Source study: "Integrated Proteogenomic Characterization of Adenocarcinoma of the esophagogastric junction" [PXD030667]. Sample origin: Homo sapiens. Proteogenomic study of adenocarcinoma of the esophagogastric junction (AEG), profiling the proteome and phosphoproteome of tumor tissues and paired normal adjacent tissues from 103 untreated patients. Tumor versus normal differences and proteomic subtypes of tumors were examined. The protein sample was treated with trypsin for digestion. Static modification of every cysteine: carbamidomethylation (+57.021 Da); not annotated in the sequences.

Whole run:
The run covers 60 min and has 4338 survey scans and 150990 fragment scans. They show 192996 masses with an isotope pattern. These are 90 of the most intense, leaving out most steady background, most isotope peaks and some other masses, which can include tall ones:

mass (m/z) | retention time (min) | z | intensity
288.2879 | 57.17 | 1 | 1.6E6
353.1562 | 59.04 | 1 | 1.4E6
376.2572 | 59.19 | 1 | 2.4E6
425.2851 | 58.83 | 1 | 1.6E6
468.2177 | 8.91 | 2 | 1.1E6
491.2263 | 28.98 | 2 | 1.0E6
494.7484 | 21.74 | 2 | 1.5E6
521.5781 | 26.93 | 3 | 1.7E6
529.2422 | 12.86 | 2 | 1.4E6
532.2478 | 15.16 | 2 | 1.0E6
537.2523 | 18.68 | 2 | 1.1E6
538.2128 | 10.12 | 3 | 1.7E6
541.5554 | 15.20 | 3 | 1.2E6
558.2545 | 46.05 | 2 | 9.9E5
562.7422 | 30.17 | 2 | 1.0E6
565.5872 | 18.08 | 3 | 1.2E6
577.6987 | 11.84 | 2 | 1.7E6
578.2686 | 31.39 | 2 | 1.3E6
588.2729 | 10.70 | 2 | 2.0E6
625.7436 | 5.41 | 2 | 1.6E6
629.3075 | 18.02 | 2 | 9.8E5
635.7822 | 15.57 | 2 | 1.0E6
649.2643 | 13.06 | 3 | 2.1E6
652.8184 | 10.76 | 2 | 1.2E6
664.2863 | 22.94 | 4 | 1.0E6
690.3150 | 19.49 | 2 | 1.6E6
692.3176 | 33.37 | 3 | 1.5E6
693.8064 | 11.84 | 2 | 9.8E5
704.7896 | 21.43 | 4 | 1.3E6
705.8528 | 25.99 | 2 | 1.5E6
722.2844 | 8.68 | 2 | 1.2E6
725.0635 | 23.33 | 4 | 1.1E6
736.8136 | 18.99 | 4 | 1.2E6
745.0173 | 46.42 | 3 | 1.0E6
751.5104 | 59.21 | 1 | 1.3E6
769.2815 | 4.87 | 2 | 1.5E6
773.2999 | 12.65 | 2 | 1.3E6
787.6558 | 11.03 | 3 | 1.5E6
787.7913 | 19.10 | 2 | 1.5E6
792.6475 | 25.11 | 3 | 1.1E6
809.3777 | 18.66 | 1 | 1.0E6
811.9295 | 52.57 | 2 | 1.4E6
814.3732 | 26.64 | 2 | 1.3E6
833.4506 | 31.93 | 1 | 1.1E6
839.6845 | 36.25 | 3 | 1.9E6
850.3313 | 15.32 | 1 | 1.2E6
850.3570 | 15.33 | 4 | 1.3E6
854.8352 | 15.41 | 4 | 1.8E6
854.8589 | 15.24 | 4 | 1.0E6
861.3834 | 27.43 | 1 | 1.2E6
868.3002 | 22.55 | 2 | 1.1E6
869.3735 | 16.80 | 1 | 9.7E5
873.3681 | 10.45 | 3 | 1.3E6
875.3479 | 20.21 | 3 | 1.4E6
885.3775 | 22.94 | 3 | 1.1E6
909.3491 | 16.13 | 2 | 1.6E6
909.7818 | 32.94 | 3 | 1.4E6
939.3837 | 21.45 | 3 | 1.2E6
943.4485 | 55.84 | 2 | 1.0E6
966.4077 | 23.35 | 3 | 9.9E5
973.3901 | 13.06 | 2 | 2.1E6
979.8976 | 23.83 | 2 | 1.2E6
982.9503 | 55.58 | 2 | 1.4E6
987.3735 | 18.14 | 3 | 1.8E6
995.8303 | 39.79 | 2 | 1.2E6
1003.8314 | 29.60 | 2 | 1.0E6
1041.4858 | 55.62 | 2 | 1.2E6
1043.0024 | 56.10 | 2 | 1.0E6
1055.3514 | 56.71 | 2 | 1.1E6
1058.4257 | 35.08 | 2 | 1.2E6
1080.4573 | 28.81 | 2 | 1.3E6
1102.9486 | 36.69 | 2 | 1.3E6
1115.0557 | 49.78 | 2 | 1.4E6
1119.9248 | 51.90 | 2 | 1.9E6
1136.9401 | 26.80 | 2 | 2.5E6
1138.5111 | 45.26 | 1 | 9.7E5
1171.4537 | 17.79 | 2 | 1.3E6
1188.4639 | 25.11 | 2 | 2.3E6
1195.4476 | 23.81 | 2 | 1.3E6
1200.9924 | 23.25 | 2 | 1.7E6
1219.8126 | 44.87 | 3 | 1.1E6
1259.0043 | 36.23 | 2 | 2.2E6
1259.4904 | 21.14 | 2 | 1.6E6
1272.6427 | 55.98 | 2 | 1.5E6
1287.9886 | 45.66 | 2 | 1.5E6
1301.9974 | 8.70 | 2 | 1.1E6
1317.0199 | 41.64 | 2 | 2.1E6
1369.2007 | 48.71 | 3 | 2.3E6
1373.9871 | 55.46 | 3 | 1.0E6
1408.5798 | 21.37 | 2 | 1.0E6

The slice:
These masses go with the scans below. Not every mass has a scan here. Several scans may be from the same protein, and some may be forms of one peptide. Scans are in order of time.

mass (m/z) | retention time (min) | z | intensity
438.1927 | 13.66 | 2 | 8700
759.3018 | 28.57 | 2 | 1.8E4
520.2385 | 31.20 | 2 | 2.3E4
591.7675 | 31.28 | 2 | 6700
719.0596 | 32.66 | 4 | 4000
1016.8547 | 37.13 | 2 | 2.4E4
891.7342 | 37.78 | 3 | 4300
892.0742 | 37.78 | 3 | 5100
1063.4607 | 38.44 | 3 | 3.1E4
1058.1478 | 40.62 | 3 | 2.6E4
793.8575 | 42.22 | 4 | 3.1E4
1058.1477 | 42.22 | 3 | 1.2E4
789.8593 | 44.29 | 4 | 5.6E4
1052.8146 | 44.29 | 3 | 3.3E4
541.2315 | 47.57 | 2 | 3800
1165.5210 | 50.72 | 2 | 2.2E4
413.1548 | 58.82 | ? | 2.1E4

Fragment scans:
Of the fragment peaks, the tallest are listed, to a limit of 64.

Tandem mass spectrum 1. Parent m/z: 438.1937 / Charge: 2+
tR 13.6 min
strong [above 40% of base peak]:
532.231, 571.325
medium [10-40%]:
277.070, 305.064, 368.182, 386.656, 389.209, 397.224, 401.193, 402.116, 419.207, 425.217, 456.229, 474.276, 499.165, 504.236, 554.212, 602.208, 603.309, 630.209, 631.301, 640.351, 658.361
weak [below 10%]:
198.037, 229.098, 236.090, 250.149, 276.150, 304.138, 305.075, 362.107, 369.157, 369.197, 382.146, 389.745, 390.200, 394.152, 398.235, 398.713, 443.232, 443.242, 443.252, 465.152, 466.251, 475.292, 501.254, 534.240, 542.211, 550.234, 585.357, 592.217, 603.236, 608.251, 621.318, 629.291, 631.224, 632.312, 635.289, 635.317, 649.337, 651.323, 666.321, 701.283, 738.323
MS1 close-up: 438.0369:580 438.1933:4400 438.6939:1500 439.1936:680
Peak assignments: 474.276 (y(4)); 571.325 (y(5) +P); 738.323 (y(6) +S(ph)); 305.064 (b(2) +HS(ph)); 402.116 (b(3) +P); 499.165 (b(4) +P); 630.209 (b(5) +M); 640.351 (y(6)-H3PO4); 304.138 (b(3)-H3PO4); 401.193 (b(4)-H3PO4); 532.231 (b(5)-H3PO4); 631.301 (b(6)-H3PO4); 277.070 (a(2)); 389.209 (parent-H3PO4++); 229.098 (int(PM)); 362.107 (int(S(ph)PP)); 425.217 (int(PPMV))
Peptide: HS(ph)PPMVK
Match confidence: very strong, 99%
Protein: Phosphoribosyl pyrophosphate synthase-associated protein 1 (PRPSAP1, Q14558)

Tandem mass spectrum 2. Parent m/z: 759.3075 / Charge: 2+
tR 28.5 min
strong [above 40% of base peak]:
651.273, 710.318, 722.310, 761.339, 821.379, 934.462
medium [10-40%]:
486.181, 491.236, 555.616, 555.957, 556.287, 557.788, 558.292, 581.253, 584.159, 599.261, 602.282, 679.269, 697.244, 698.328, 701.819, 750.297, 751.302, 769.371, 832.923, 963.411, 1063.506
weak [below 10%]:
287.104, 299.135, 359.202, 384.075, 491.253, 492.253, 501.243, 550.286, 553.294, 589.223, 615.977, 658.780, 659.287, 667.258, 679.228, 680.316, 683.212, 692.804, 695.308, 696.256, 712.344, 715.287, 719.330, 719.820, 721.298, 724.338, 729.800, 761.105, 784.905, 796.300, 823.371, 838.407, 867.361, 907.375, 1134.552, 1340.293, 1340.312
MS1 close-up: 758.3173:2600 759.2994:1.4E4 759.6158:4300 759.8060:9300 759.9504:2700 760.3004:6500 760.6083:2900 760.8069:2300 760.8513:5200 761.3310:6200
Peak assignments: 491.253 (y(4)); 651.273 (y(5) +C); 722.310 (y(6) +A); 821.379 (y(7) +V); 934.462 (y(8) +L); 1063.506 (y(9) +E); 1134.552 (y(10) +A); 384.075 (b(3) +SES(ph)); 584.159 (b(5) +AE); 697.244 (b(6) +L); 796.300 (b(7) +V); 867.361 (b(8) +A); 602.282 (y(11)-H3PO4++); 486.181 (b(5)-H3PO4); 599.261 (b(6)-H3PO4); 679.228 (b(6)-H2O); 698.328 (b(7)-H3PO4); 769.371 (b(8)-H3PO4); 710.318 (parent-H3PO4++); 750.297 (parent-H2O++)
Peptide: SES(ph)AELVACTQDK
Match confidence: moderate, 75%
Not ruled out: S(ph)ESAELVACTQDK [very weak, 25%]
Protein: Transcription factor HIVEP2 (HIVEP2, P31629)

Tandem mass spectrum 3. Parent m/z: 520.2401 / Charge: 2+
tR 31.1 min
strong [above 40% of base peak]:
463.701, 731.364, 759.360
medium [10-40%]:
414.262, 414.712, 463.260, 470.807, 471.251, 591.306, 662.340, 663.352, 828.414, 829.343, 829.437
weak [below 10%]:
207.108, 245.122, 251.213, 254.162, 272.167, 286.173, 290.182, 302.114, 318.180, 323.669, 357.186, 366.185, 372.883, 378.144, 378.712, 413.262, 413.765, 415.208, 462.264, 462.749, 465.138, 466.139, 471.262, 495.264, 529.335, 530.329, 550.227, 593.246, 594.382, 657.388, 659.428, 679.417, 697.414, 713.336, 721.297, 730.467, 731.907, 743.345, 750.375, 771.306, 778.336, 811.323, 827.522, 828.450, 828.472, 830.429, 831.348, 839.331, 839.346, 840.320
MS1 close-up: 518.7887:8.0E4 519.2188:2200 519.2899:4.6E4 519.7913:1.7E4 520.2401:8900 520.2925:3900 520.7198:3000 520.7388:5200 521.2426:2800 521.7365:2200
Peak assignments: 462.264 (y(4)); 591.306 (y(5) +E); 662.340 (y(6) +A); 829.343 (y(7) +S(ph)); 463.701 (y(8)++ +P); 378.144 (b(3) +LPS(ph)); 778.336 (b(7)); 245.122 (y(2)-NH3); 731.364 (y(7)-H3PO4); 811.323 (y(7)-H2O); 366.185 (y(7)-H3PO4++); 828.414 (y(8)-H3PO4); 414.712 (y(8)-H3PO4++); 471.251 (parent-H3PO4++); 465.138 (int(PS(ph)AE))
Peptide: LPS(ph)AESLSR
Match confidence: very strong, 99%
Protein: Embryonal Fyn-associated substrate (EFS, O43281)

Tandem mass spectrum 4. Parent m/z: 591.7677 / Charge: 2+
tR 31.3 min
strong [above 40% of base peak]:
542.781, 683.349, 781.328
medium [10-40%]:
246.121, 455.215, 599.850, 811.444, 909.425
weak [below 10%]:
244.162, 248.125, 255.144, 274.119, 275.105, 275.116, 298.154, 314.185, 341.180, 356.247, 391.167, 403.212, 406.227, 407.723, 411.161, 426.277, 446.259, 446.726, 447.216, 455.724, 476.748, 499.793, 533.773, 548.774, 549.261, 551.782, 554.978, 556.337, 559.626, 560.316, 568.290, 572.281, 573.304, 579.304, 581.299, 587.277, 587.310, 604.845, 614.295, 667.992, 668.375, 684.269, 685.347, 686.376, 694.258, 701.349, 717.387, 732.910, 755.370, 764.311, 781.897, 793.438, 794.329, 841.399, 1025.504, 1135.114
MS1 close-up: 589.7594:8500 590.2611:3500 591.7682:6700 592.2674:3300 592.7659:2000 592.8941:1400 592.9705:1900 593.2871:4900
Peak assignments: 244.162 (y(2) +PK); 411.161 (y(3) +S(ph)); 684.269 (y(5) +CL); 781.328 (y(6) +P); 391.167 (y(6)++); 909.425 (y(7) +K); 455.215 (y(7)++); 274.119 (b(2) +SW); 426.277 (y(4)-H3PO4); 683.349 (y(6)-H3PO4); 764.311 (y(6)-NH3); 811.444 (y(7)-H3PO4); 406.227 (y(7)-H3PO4++); 841.399 (b(7)-H3PO4); 246.121 (a(2)); 542.781 (parent-H3PO4++)
Peptide: SWKPCLS(ph)PK
Match confidence: very strong, 99%
Protein: Zinc finger protein 397 (ZNF397, Q8NF99)

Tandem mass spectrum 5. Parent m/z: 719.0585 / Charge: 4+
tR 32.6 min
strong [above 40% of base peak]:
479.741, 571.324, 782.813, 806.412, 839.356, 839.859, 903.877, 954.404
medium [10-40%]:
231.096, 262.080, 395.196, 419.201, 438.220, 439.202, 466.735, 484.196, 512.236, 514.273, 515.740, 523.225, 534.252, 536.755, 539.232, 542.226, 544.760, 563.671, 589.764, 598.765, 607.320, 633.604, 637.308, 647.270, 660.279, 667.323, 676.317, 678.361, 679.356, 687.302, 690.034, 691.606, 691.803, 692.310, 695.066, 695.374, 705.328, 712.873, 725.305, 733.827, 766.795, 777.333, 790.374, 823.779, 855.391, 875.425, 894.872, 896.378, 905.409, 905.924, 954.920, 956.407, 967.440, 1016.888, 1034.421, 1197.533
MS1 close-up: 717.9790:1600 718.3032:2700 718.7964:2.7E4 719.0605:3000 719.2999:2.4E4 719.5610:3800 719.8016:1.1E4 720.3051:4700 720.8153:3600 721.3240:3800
Peak assignments: 571.324 (y(5)); 544.760 (y(9)++); 725.305 (y(12)++ +MDD); 782.813 (y(13)++ +D); 839.356 (y(14)++ +L); 903.877 (y(15)++ +E); 954.404 (y(16)++ +T); 1034.421 (y(17)++ +C); 607.320 (b(6)); 678.361 (b(7) +A); 806.412 (b(8) +Q); 534.252 (b(10)++ +CT); 598.765 (b(11)++ +E); 676.317 (y(12)-H3PO4++); 733.827 (y(13)-H3PO4++); 790.374 (y(14)-H3PO4++); 894.872 (y(15)-H2O++); 905.409 (y(16)-H3PO4++); 395.196 (b(8)-NH3++); 589.764 (b(11)-H2O++); 231.096 (int(TE)); 839.859 (y(14)++ M+1)
Peptide: AVIHGEAQCTELDMDDGRHS(ph)PPMVK
Match confidence: strong, 90%
Protein: Phosphoribosyl pyrophosphate synthase-associated protein 1 (PRPSAP1, Q14558)

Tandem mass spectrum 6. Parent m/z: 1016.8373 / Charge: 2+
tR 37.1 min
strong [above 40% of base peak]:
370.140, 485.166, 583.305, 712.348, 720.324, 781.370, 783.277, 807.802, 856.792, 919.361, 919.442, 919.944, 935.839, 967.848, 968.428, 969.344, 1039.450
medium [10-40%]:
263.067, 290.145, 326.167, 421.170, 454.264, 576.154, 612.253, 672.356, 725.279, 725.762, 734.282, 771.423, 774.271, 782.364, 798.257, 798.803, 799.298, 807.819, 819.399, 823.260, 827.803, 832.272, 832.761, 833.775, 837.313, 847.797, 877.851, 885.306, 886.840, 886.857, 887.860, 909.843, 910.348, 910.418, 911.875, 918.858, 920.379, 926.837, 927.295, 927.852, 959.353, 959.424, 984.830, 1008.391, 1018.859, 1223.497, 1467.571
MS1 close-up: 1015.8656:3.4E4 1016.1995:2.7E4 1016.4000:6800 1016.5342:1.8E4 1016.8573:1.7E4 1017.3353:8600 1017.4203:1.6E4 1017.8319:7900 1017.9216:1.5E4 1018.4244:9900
Peak assignments: no ion series assigned
Peptide: unassigned

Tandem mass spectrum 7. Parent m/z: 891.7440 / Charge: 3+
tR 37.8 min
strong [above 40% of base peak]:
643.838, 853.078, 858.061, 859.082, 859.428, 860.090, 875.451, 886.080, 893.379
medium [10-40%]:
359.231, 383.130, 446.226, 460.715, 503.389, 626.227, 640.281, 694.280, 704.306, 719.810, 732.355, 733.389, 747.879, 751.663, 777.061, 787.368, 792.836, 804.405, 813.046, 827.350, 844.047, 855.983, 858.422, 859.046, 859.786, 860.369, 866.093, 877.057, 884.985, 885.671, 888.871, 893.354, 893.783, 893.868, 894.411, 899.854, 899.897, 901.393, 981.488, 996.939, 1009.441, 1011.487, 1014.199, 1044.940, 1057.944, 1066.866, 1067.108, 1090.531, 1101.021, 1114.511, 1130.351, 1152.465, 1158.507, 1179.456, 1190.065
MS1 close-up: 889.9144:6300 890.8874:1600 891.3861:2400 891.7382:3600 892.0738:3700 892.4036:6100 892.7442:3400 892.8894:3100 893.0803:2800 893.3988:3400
Peak assignments: 446.226 (y(4)); 733.389 (y(7) +STV); 804.405 (y(8) +A); 875.451 (y(9) +A); 1090.531 (y(12) +SGA); 643.838 (y(14)++ +PV); 747.879 (y(16)++ +HA); 383.130 (b(3) +S(ph)KS); 1179.456 (b(10)); 694.280 (b(12)++ +HA); 899.897 (b(17)++); 1114.511 (b(22)++); 858.422 (y(9)-NH3); 827.350 (b(15)-NH3++); 859.082 (parent-H3PO4+++); 886.080 (parent-NH3+++)
Peptide: S(ph)KSFDYGNLSHAPVSGAAASTVSPSR
Match confidence: weak, 55%
Not ruled out: SKSFDY(ph)GNLSHAPVSGAAASTVSPSR [very weak, 25%]; SKS(ph)FDYGNLSHAPVSGAAASTVSPSR [very weak, 5%]
Protein: Transcription factor HIVEP2 (HIVEP2, P31629)

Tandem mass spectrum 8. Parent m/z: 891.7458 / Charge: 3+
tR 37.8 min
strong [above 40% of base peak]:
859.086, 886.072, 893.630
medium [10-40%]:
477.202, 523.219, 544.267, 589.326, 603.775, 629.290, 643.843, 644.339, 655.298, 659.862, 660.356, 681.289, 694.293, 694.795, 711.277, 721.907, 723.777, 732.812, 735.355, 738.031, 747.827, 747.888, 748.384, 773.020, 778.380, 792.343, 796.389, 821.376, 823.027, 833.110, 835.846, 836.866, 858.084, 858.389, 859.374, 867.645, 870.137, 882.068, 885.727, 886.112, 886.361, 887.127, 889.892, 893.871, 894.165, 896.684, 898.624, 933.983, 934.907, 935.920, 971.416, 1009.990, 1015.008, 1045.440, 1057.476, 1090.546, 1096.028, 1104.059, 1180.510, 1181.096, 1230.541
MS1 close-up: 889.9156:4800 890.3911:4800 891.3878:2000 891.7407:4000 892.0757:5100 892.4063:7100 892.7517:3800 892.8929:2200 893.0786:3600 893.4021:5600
Peak assignments: 1090.546 (y(12)); 643.843 (y(14)++ +PV); 747.888 (y(16)++ +HA); 1015.008 (y(21)++); 694.293 (b(12)++); 792.343 (b(14)++ +PV); 859.086 (parent-H3PO4+++); 886.072 (parent-NH3+++); 644.339 (y(14)++ M+1); 748.384 (y(16)++ M+1)
Peptide: S(ph)KSFDYGNLSHAPVSGAAASTVSPSR
Match confidence: weak, 55%
Not ruled out: other [weak, 45%]
Protein: Transcription factor HIVEP2 (HIVEP2, P31629), if the peptide is right

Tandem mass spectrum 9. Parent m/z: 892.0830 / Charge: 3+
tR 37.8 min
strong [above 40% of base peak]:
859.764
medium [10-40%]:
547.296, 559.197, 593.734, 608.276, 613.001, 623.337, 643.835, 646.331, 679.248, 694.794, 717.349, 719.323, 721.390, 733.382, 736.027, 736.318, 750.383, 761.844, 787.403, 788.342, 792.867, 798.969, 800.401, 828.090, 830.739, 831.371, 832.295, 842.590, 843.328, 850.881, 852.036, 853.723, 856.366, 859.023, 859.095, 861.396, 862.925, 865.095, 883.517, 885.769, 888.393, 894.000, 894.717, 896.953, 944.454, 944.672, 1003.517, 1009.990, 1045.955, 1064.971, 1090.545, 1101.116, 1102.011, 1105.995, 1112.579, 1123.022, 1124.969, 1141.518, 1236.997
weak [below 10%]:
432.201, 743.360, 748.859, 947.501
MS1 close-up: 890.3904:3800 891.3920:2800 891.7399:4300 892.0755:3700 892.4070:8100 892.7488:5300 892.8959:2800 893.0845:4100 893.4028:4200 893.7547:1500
Peak assignments: 733.382 (y(7)); 1003.517 (y(11)); 1090.545 (y(12) +S); 643.835 (y(14)++ +PV); 1064.971 (b(21)++); 787.403 (y(8)-NH3); 743.360 (b(14)-H3PO4++); 1105.995 (b(22)-NH3++); 859.095 (parent-H3PO4+++)
Peptide: S(ph)KSFDYGNLSHAPVSGAAASTVSPSR picked at isotope +1
Match confidence: weak, 40%
Not ruled out: SKSFDYGNLS(ph)HAPVSGAAASTVSPSR picked at isotope +1 [very weak, 10%]; SKS(ph)FDYGNLSHAPVSGAAASTVSPSR picked at isotope +1 [very weak, 5%]; other [weak, 45%]
Protein: Transcription factor HIVEP2 (HIVEP2, P31629), if the peptide is right

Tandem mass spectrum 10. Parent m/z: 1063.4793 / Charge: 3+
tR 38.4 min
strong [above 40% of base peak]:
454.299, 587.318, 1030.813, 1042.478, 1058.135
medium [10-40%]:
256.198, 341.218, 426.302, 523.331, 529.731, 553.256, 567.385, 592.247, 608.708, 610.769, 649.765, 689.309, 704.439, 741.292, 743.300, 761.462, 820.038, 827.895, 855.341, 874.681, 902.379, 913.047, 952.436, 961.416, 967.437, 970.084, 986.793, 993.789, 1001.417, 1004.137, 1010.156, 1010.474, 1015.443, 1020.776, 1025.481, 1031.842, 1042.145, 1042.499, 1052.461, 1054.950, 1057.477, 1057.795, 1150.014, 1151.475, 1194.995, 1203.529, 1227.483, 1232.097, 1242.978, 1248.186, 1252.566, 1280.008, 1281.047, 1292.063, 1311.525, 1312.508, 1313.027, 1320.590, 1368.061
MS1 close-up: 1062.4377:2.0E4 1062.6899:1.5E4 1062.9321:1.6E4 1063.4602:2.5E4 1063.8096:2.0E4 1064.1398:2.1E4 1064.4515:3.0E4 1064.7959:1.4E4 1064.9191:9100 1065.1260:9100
Peak assignments: 587.318 (y(5)); 741.292 (y(12)++); 855.341 (y(14)++ +LD); 1242.978 (y(21)++); 1311.525 (y(22)++ +H); 1368.061 (y(23)++ +I); 454.299 (b(5)); 567.385 (b(6) +I); 704.439 (b(7) +H); 761.462 (b(8) +G); 1001.417 (y(17)-H3PO4++); 1252.566 (b(23)-H3PO4++); 256.198 (a(3)); 426.302 (a(5)); 1030.813 (parent-H3PO4+++); 1042.145 (parent-CH4SO+++); 1057.477 (parent-H2O+++); 1057.795 (parent-NH3+++); 341.218 (int(GLAV))
Peptide: LGLAVIHGEAQCTELDM(ox)DDGRHS(ph)PPM(ox)VK
Match confidence: strong, 85%
Not ruled out: other [very weak, 15%]
Protein: Phosphoribosyl pyrophosphate synthase-associated protein 1 (PRPSAP1, Q14558)

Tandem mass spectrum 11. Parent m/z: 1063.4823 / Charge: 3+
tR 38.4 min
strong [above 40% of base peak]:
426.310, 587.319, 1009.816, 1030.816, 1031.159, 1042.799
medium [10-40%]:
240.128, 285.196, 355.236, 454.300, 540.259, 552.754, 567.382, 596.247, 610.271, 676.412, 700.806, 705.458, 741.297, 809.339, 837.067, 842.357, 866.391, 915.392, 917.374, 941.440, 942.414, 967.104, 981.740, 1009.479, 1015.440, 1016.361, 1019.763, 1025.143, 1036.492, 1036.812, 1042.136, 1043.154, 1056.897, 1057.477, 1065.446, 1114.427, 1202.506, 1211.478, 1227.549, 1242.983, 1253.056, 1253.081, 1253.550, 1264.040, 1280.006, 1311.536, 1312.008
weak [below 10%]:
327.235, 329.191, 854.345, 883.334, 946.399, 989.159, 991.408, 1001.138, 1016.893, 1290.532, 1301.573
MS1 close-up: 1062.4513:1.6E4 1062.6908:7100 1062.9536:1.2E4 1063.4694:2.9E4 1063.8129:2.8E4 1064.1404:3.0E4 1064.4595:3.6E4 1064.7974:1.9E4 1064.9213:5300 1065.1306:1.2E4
Same precursor as scan 10 and at about the same time. Shared peaks include that scan's b(5), b(6), y(5), y(12)++, y(21)++ and y(22)++.
Peak assignments: 587.319 (y(5)); 552.754 (y(9)++); 610.271 (y(10)++ +D); 741.297 (y(12)++ +M(ox)D); 1114.427 (y(18)++); 1242.983 (y(21)++ +GEA); 1311.536 (y(22)++ +H); 355.236 (b(4)); 454.300 (b(5) +V); 567.382 (b(6) +I); 1301.573 (b(23)++); 1202.506 (y(10)-NH3); 1065.446 (y(18)-H3PO4++); 1030.816 (parent-H3PO4+++); 1042.136 (parent-CH4SO+++); 1057.477 (parent-H2O+++); 1031.159 (parent-H3PO4+++ M+1)
Peptide: LGLAVIHGEAQCTELDM(ox)DDGRHS(ph)PPM(ox)VK
Match confidence: strong, 90%
Protein: Phosphoribosyl pyrophosphate synthase-associated protein 1 (PRPSAP1, Q14558)

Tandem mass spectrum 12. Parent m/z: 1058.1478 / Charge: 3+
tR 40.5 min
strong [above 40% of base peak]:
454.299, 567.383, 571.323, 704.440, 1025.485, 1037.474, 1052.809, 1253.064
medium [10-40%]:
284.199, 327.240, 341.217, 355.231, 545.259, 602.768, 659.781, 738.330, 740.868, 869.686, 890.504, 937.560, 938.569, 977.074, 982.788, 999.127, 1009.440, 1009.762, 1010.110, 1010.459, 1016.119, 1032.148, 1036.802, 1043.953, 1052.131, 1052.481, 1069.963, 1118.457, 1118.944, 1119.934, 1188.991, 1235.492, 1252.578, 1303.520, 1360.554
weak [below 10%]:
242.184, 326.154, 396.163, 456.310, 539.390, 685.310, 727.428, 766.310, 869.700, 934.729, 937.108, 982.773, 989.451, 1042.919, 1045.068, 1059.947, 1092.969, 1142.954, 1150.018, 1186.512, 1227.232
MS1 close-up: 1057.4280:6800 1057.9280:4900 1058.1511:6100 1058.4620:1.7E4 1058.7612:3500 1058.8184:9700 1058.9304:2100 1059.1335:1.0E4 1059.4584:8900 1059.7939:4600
Against scan 10, the neutral mass is about 15.99 Da lighter. Recurring here: scan 10's b(5), b(6) and b(7). Shifted by that mass, divided by the ion's charge: that scan's y(5) to 571.323, y(22)++ to 1303.520.
Peak assignments: 571.323 (y(5)); 659.781 (y(11)++); 1303.520 (y(22)++); 355.231 (b(4)); 454.299 (b(5) +V); 567.383 (b(6) +I); 704.440 (b(7) +H); 890.504 (b(9) +GE); 1092.969 (y(19)-H3PO4++); 327.240 (a(4)); 539.390 (a(6)); 1025.485 (parent-H3PO4+++); 1036.802 (parent-CH4SO+++); 1052.131 (parent-H2O+++); 326.154 (int(PPM)); 341.217 (int(GLAV))
Peptide: LGLAVIHGEAQCTELDM(ox)DDGRHS(ph)PPMVK
Match confidence: moderate, 80%
Not ruled out: LGLAVIHGEAQCT(ph)ELDM(ox)DDGRHSPPMVK [very weak, 5%]
Protein: Phosphoribosyl pyrophosphate synthase-associated protein 1 (PRPSAP1, Q14558)

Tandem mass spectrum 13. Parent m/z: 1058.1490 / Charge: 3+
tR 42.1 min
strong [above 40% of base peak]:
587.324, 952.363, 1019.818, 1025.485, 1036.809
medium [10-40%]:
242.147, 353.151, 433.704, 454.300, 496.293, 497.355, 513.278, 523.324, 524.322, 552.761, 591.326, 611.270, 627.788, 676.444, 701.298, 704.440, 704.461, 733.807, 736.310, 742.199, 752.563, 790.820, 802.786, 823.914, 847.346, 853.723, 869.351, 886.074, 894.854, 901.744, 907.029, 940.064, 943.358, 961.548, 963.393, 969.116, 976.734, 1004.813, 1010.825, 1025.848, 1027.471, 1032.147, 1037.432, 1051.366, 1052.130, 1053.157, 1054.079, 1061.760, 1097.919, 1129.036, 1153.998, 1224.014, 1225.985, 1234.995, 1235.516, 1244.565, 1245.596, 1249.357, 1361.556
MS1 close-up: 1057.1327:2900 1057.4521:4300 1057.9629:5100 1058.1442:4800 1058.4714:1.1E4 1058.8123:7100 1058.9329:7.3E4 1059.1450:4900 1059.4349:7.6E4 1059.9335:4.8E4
Relative to scan 10, the neutral mass is about 15.99 Da lighter. The peaks in common include scan 10's b(5), b(7) and y(5). Moved by the same mass, divided by the ion's charge: scan 10's y(14)++ to 847.346, y(21)++ to 1234.995.
Peak assignments: 587.324 (y(5)); 552.761 (y(9)++); 790.820 (y(13)++); 847.346 (y(14)++ +L); 1234.995 (y(21)++); 454.300 (b(5)); 704.440 (b(7) +IH); 961.548 (b(10) +GEA); 523.324 (y(5)-CH4SO); 736.310 (y(6)-H2O); 1097.919 (y(18)-NH3++); 1225.985 (y(21)-H2O++); 1244.565 (b(23)-H3PO4++); 1025.485 (parent-H3PO4+++); 1036.809 (parent-CH4SO+++); 1052.130 (parent-H2O+++)
Peptide: LGLAVIHGEAQCTELDMDDGRHS(ph)PPM(ox)VK
Match confidence: strong, 90%
Protein: Phosphoribosyl pyrophosphate synthase-associated protein 1 (PRPSAP1, Q14558)

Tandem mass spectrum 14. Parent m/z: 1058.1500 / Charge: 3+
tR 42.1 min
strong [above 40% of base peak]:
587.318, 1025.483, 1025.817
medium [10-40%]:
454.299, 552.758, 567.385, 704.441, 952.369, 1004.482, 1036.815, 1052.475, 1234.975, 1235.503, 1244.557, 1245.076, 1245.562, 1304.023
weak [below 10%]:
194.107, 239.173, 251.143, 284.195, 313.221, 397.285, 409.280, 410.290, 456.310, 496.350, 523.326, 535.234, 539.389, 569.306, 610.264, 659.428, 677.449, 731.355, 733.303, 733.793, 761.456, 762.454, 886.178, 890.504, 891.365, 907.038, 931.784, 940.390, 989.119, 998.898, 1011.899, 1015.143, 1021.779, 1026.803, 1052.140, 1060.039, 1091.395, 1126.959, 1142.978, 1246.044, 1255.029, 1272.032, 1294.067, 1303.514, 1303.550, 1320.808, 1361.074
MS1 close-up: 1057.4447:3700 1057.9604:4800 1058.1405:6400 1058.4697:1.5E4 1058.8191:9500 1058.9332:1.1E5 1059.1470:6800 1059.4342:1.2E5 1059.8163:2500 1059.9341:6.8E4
Same precursor as scan 13 and at about the same time. The peaks in common include that scan's b(5), b(7), y(5), y(9)++ and y(21)++.
Peak assignments: 587.318 (y(5)); 891.365 (y(7) +HS(ph)); 552.758 (y(9)++ +GR); 610.264 (y(10)++ +D); 733.303 (y(12)++ +MD); 1234.975 (y(21)++); 1303.514 (y(22)++ +H); 284.195 (b(3) +LGL); 454.299 (b(5) +AV); 567.385 (b(6) +I); 704.441 (b(7) +H); 761.456 (b(8) +G); 890.504 (b(9) +E); 731.355 (b(14)-H2O++); 1244.557 (b(23)-H3PO4++); 539.389 (a(6)); 1025.483 (parent-H3PO4+++); 1052.140 (parent-H2O+++); 1052.475 (parent-NH3+++); 1025.817 (parent-H3PO4+++ M+1); 1304.023 (y(22)++ M+1)
Peptide: LGLAVIHGEAQCTELDMDDGRHS(ph)PPM(ox)VK
Match confidence: strong, 90%
Protein: Phosphoribosyl pyrophosphate synthase-associated protein 1 (PRPSAP1, Q14558)

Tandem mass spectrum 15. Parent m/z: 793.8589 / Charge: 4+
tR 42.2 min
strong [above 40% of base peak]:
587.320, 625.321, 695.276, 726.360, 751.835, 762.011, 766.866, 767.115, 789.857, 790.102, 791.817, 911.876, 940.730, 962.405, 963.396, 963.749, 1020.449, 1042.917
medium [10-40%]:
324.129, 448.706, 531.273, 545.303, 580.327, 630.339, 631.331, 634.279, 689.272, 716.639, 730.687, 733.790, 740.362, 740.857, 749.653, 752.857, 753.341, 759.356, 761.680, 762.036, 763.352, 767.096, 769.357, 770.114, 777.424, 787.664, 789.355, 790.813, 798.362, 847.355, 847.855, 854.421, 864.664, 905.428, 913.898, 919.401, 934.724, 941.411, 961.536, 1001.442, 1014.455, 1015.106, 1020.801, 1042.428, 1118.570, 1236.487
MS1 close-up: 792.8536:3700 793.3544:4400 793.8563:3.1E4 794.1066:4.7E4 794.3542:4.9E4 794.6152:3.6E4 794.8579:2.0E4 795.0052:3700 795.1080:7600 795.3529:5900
Same neutral mass as scan 13, in a different charge state and at about the same time. Recurring here: that scan's b(10), y(5), y(13)++ and y(14)++.
Peak assignments: 587.320 (y(5)); 790.813 (y(13)++); 847.355 (y(14)++ +L); 911.876 (y(15)++ +E); 962.405 (y(16)++ +T); 1042.428 (y(17)++ +C); 695.276 (y(17)+++); 963.749 (y(25)+++); 1001.442 (y(26)+++ +L); 1020.449 (y(27)+++ +G); 961.536 (b(10)); 545.303 (b(11)++ +Q); 625.321 (b(12)++ +C); 740.362 (b(14)++ +TE); 854.421 (b(16)++ +LD); 798.362 (y(14)-H3PO4++); 769.357 (parent-H3PO4++++); 789.355 (parent-H2O++++); 324.129 (int(HGE)); 847.855 (y(14)++ M+1)
Peptide: LGLAVIHGEAQCTELDMDDGRHS(ph)PPM(ox)VK
Match confidence: strong, 85%
Not ruled out: other [very weak, 15%]
Protein: Phosphoribosyl pyrophosphate synthase-associated protein 1 (PRPSAP1, Q14558)

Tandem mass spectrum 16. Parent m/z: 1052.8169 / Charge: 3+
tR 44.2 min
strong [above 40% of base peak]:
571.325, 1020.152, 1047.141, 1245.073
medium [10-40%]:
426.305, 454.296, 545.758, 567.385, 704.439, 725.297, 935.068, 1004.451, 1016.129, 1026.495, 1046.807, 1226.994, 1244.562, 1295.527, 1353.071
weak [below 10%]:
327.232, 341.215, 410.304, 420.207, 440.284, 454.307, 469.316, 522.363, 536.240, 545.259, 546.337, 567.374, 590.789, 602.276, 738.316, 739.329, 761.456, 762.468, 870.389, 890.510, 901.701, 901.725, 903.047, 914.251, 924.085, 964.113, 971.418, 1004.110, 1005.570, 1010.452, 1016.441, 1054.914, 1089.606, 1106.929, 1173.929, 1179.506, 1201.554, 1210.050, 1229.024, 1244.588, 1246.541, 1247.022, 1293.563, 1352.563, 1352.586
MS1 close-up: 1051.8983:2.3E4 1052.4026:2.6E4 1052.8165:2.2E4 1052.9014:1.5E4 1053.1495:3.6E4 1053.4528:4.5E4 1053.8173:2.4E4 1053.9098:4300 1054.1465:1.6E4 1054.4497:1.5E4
Against scan 13, this peptide measures about 16.00 Da lighter. The peaks in common include that scan's b(5) and b(7). Shifted by that mass, divided by the ion's charge: scan 13's y(5) to 571.325, y(21)++ to 1226.994.
Peak assignments: 571.325 (y(5)); 738.316 (y(6) +S(ph)); 602.276 (y(10)++); 725.297 (y(12)++ +MD); 1226.994 (y(21)++); 1295.527 (y(22)++ +H); 454.307 (b(5)); 567.385 (b(6) +I); 704.439 (b(7) +H); 761.456 (b(8) +G); 890.510 (b(9) +E); 1089.606 (b(11) +AQ); 1210.050 (b(22)++); 1293.563 (b(23)++ +S(ph)); 536.240 (y(9)-NH3++); 1246.541 (y(22)-H3PO4++); 1201.554 (b(22)-NH3++); 1244.562 (b(23)-H3PO4++); 426.305 (a(5)); 1020.152 (parent-H3PO4+++); 1046.807 (parent-H2O+++); 1047.141 (parent-NH3+++); 341.215 (int(GLAV)); 1245.073 (b(23)-H3PO4++ M+1)
Peptide: LGLAVIHGEAQCTELDMDDGRHS(ph)PPMVK
Match confidence: strong, 90%
Protein: Phosphoribosyl pyrophosphate synthase-associated protein 1 (PRPSAP1, Q14558)

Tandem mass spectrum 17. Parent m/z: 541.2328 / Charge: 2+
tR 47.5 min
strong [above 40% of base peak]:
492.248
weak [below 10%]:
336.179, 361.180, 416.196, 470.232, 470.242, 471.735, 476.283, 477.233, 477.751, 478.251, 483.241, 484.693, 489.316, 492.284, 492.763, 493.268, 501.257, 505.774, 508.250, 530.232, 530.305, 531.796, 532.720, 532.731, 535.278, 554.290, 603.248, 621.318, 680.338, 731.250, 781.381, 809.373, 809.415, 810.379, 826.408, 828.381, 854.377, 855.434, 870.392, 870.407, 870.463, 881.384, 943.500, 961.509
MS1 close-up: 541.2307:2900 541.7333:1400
Peak assignments: no ion series assigned
Peptide: none found

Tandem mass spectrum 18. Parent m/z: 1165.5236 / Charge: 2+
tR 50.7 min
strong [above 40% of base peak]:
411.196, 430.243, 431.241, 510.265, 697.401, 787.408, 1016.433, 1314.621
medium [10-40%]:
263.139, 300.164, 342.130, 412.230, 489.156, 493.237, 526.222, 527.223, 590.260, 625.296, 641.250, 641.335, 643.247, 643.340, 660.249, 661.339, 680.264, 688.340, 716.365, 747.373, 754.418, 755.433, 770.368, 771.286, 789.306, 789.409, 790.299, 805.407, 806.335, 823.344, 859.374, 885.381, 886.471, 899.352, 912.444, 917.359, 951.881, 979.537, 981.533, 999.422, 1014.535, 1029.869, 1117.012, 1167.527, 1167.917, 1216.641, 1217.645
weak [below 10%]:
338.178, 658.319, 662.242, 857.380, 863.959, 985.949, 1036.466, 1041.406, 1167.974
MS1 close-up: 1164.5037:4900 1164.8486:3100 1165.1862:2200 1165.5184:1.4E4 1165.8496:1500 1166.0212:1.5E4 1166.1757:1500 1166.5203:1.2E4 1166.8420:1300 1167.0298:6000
Peak assignments: 430.243 (y(3) +PWK); 697.401 (y(6) +PAV); 754.418 (y(7) +G); 979.537 (y(9) +PQ); 1314.621 (y(12) +PAS(ph)); 912.444 (y(17)++); 789.306 (b(7)); 917.359 (b(8) +Q); 1016.433 (b(9) +V); 412.230 (y(3)-H2O); 1216.641 (y(12)-H3PO4); 489.156 (b(4)-H2O); 771.286 (b(7)-H2O); 899.352 (b(8)-H2O); 411.196 (int(PGQQ)); 510.265 (int(PGQQV)); 1217.645 (y(12)-H3PO4 M+1)
Peptide: EFDDPGQQVPAS(ph)PQGPAVPWK
Match confidence: strong, 90%
Protein: Zinc finger protein 397 (ZNF397, Q8NF99)

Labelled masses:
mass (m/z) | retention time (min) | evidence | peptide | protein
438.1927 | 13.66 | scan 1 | HS(ph)PPMVK | PRPSAP1
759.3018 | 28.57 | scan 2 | SES(ph)AELVACTQDK (site uncertain) | HIVEP2
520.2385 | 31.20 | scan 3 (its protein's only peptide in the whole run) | LPS(ph)AESLSR | EFS (rests on one peptide)
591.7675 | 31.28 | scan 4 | SWKPCLS(ph)PK | ZNF397
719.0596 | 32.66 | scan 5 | AVIHGEAQCTELDMDDGRHS(ph)PPMVK | PRPSAP1
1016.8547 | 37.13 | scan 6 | unknown | -
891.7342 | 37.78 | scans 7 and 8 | S(ph)KSFDYGNLSHAPVSGAAASTVSPSR (site uncertain) | HIVEP2
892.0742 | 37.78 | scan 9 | S(ph)KSFDYGNLSHAPVSGAAASTVSPSR picked at isotope +1 (only a guess) | HIVEP2, if the peptide is right
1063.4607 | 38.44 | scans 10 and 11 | LGLAVIHGEAQCTELDM(ox)DDGRHS(ph)PPM(ox)VK | PRPSAP1
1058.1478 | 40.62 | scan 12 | LGLAVIHGEAQCTELDM(ox)DDGRHS(ph)PPMVK (site uncertain) | PRPSAP1
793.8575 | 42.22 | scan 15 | LGLAVIHGEAQCTELDMDDGRHS(ph)PPM(ox)VK | PRPSAP1
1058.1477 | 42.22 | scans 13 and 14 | LGLAVIHGEAQCTELDMDDGRHS(ph)PPM(ox)VK | PRPSAP1
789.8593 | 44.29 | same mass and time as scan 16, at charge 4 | LGLAVIHGEAQCTELDMDDGRHS(ph)PPMVK | PRPSAP1
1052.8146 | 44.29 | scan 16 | LGLAVIHGEAQCTELDMDDGRHS(ph)PPMVK | PRPSAP1
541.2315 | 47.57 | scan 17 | unknown | -
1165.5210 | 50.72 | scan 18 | EFDDPGQQVPAS(ph)PQGPAVPWK | ZNF397
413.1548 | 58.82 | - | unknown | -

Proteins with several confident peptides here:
- Scans 1, 5, 10, 11, 12, 13, 14, 15 and 16: 3 peptides of Phosphoribosyl pyrophosphate synthase-associated protein 1 (PRPSAP1, Q14558). These scans cover residues 193-220 of its 356 residues.
- Scans 2 and 7: 2 peptides of Transcription factor HIVEP2 (HIVEP2, P31629). These scans cover residues 817-829 and 1048-1073 of its 2446 residues. Scans 8 and 9 may belong here too.
- Scans 4 and 18: 2 peptides of Zinc finger protein 397 (ZNF397, Q8NF99). These scans cover residues 131-151 and 176-184 of its 534 residues.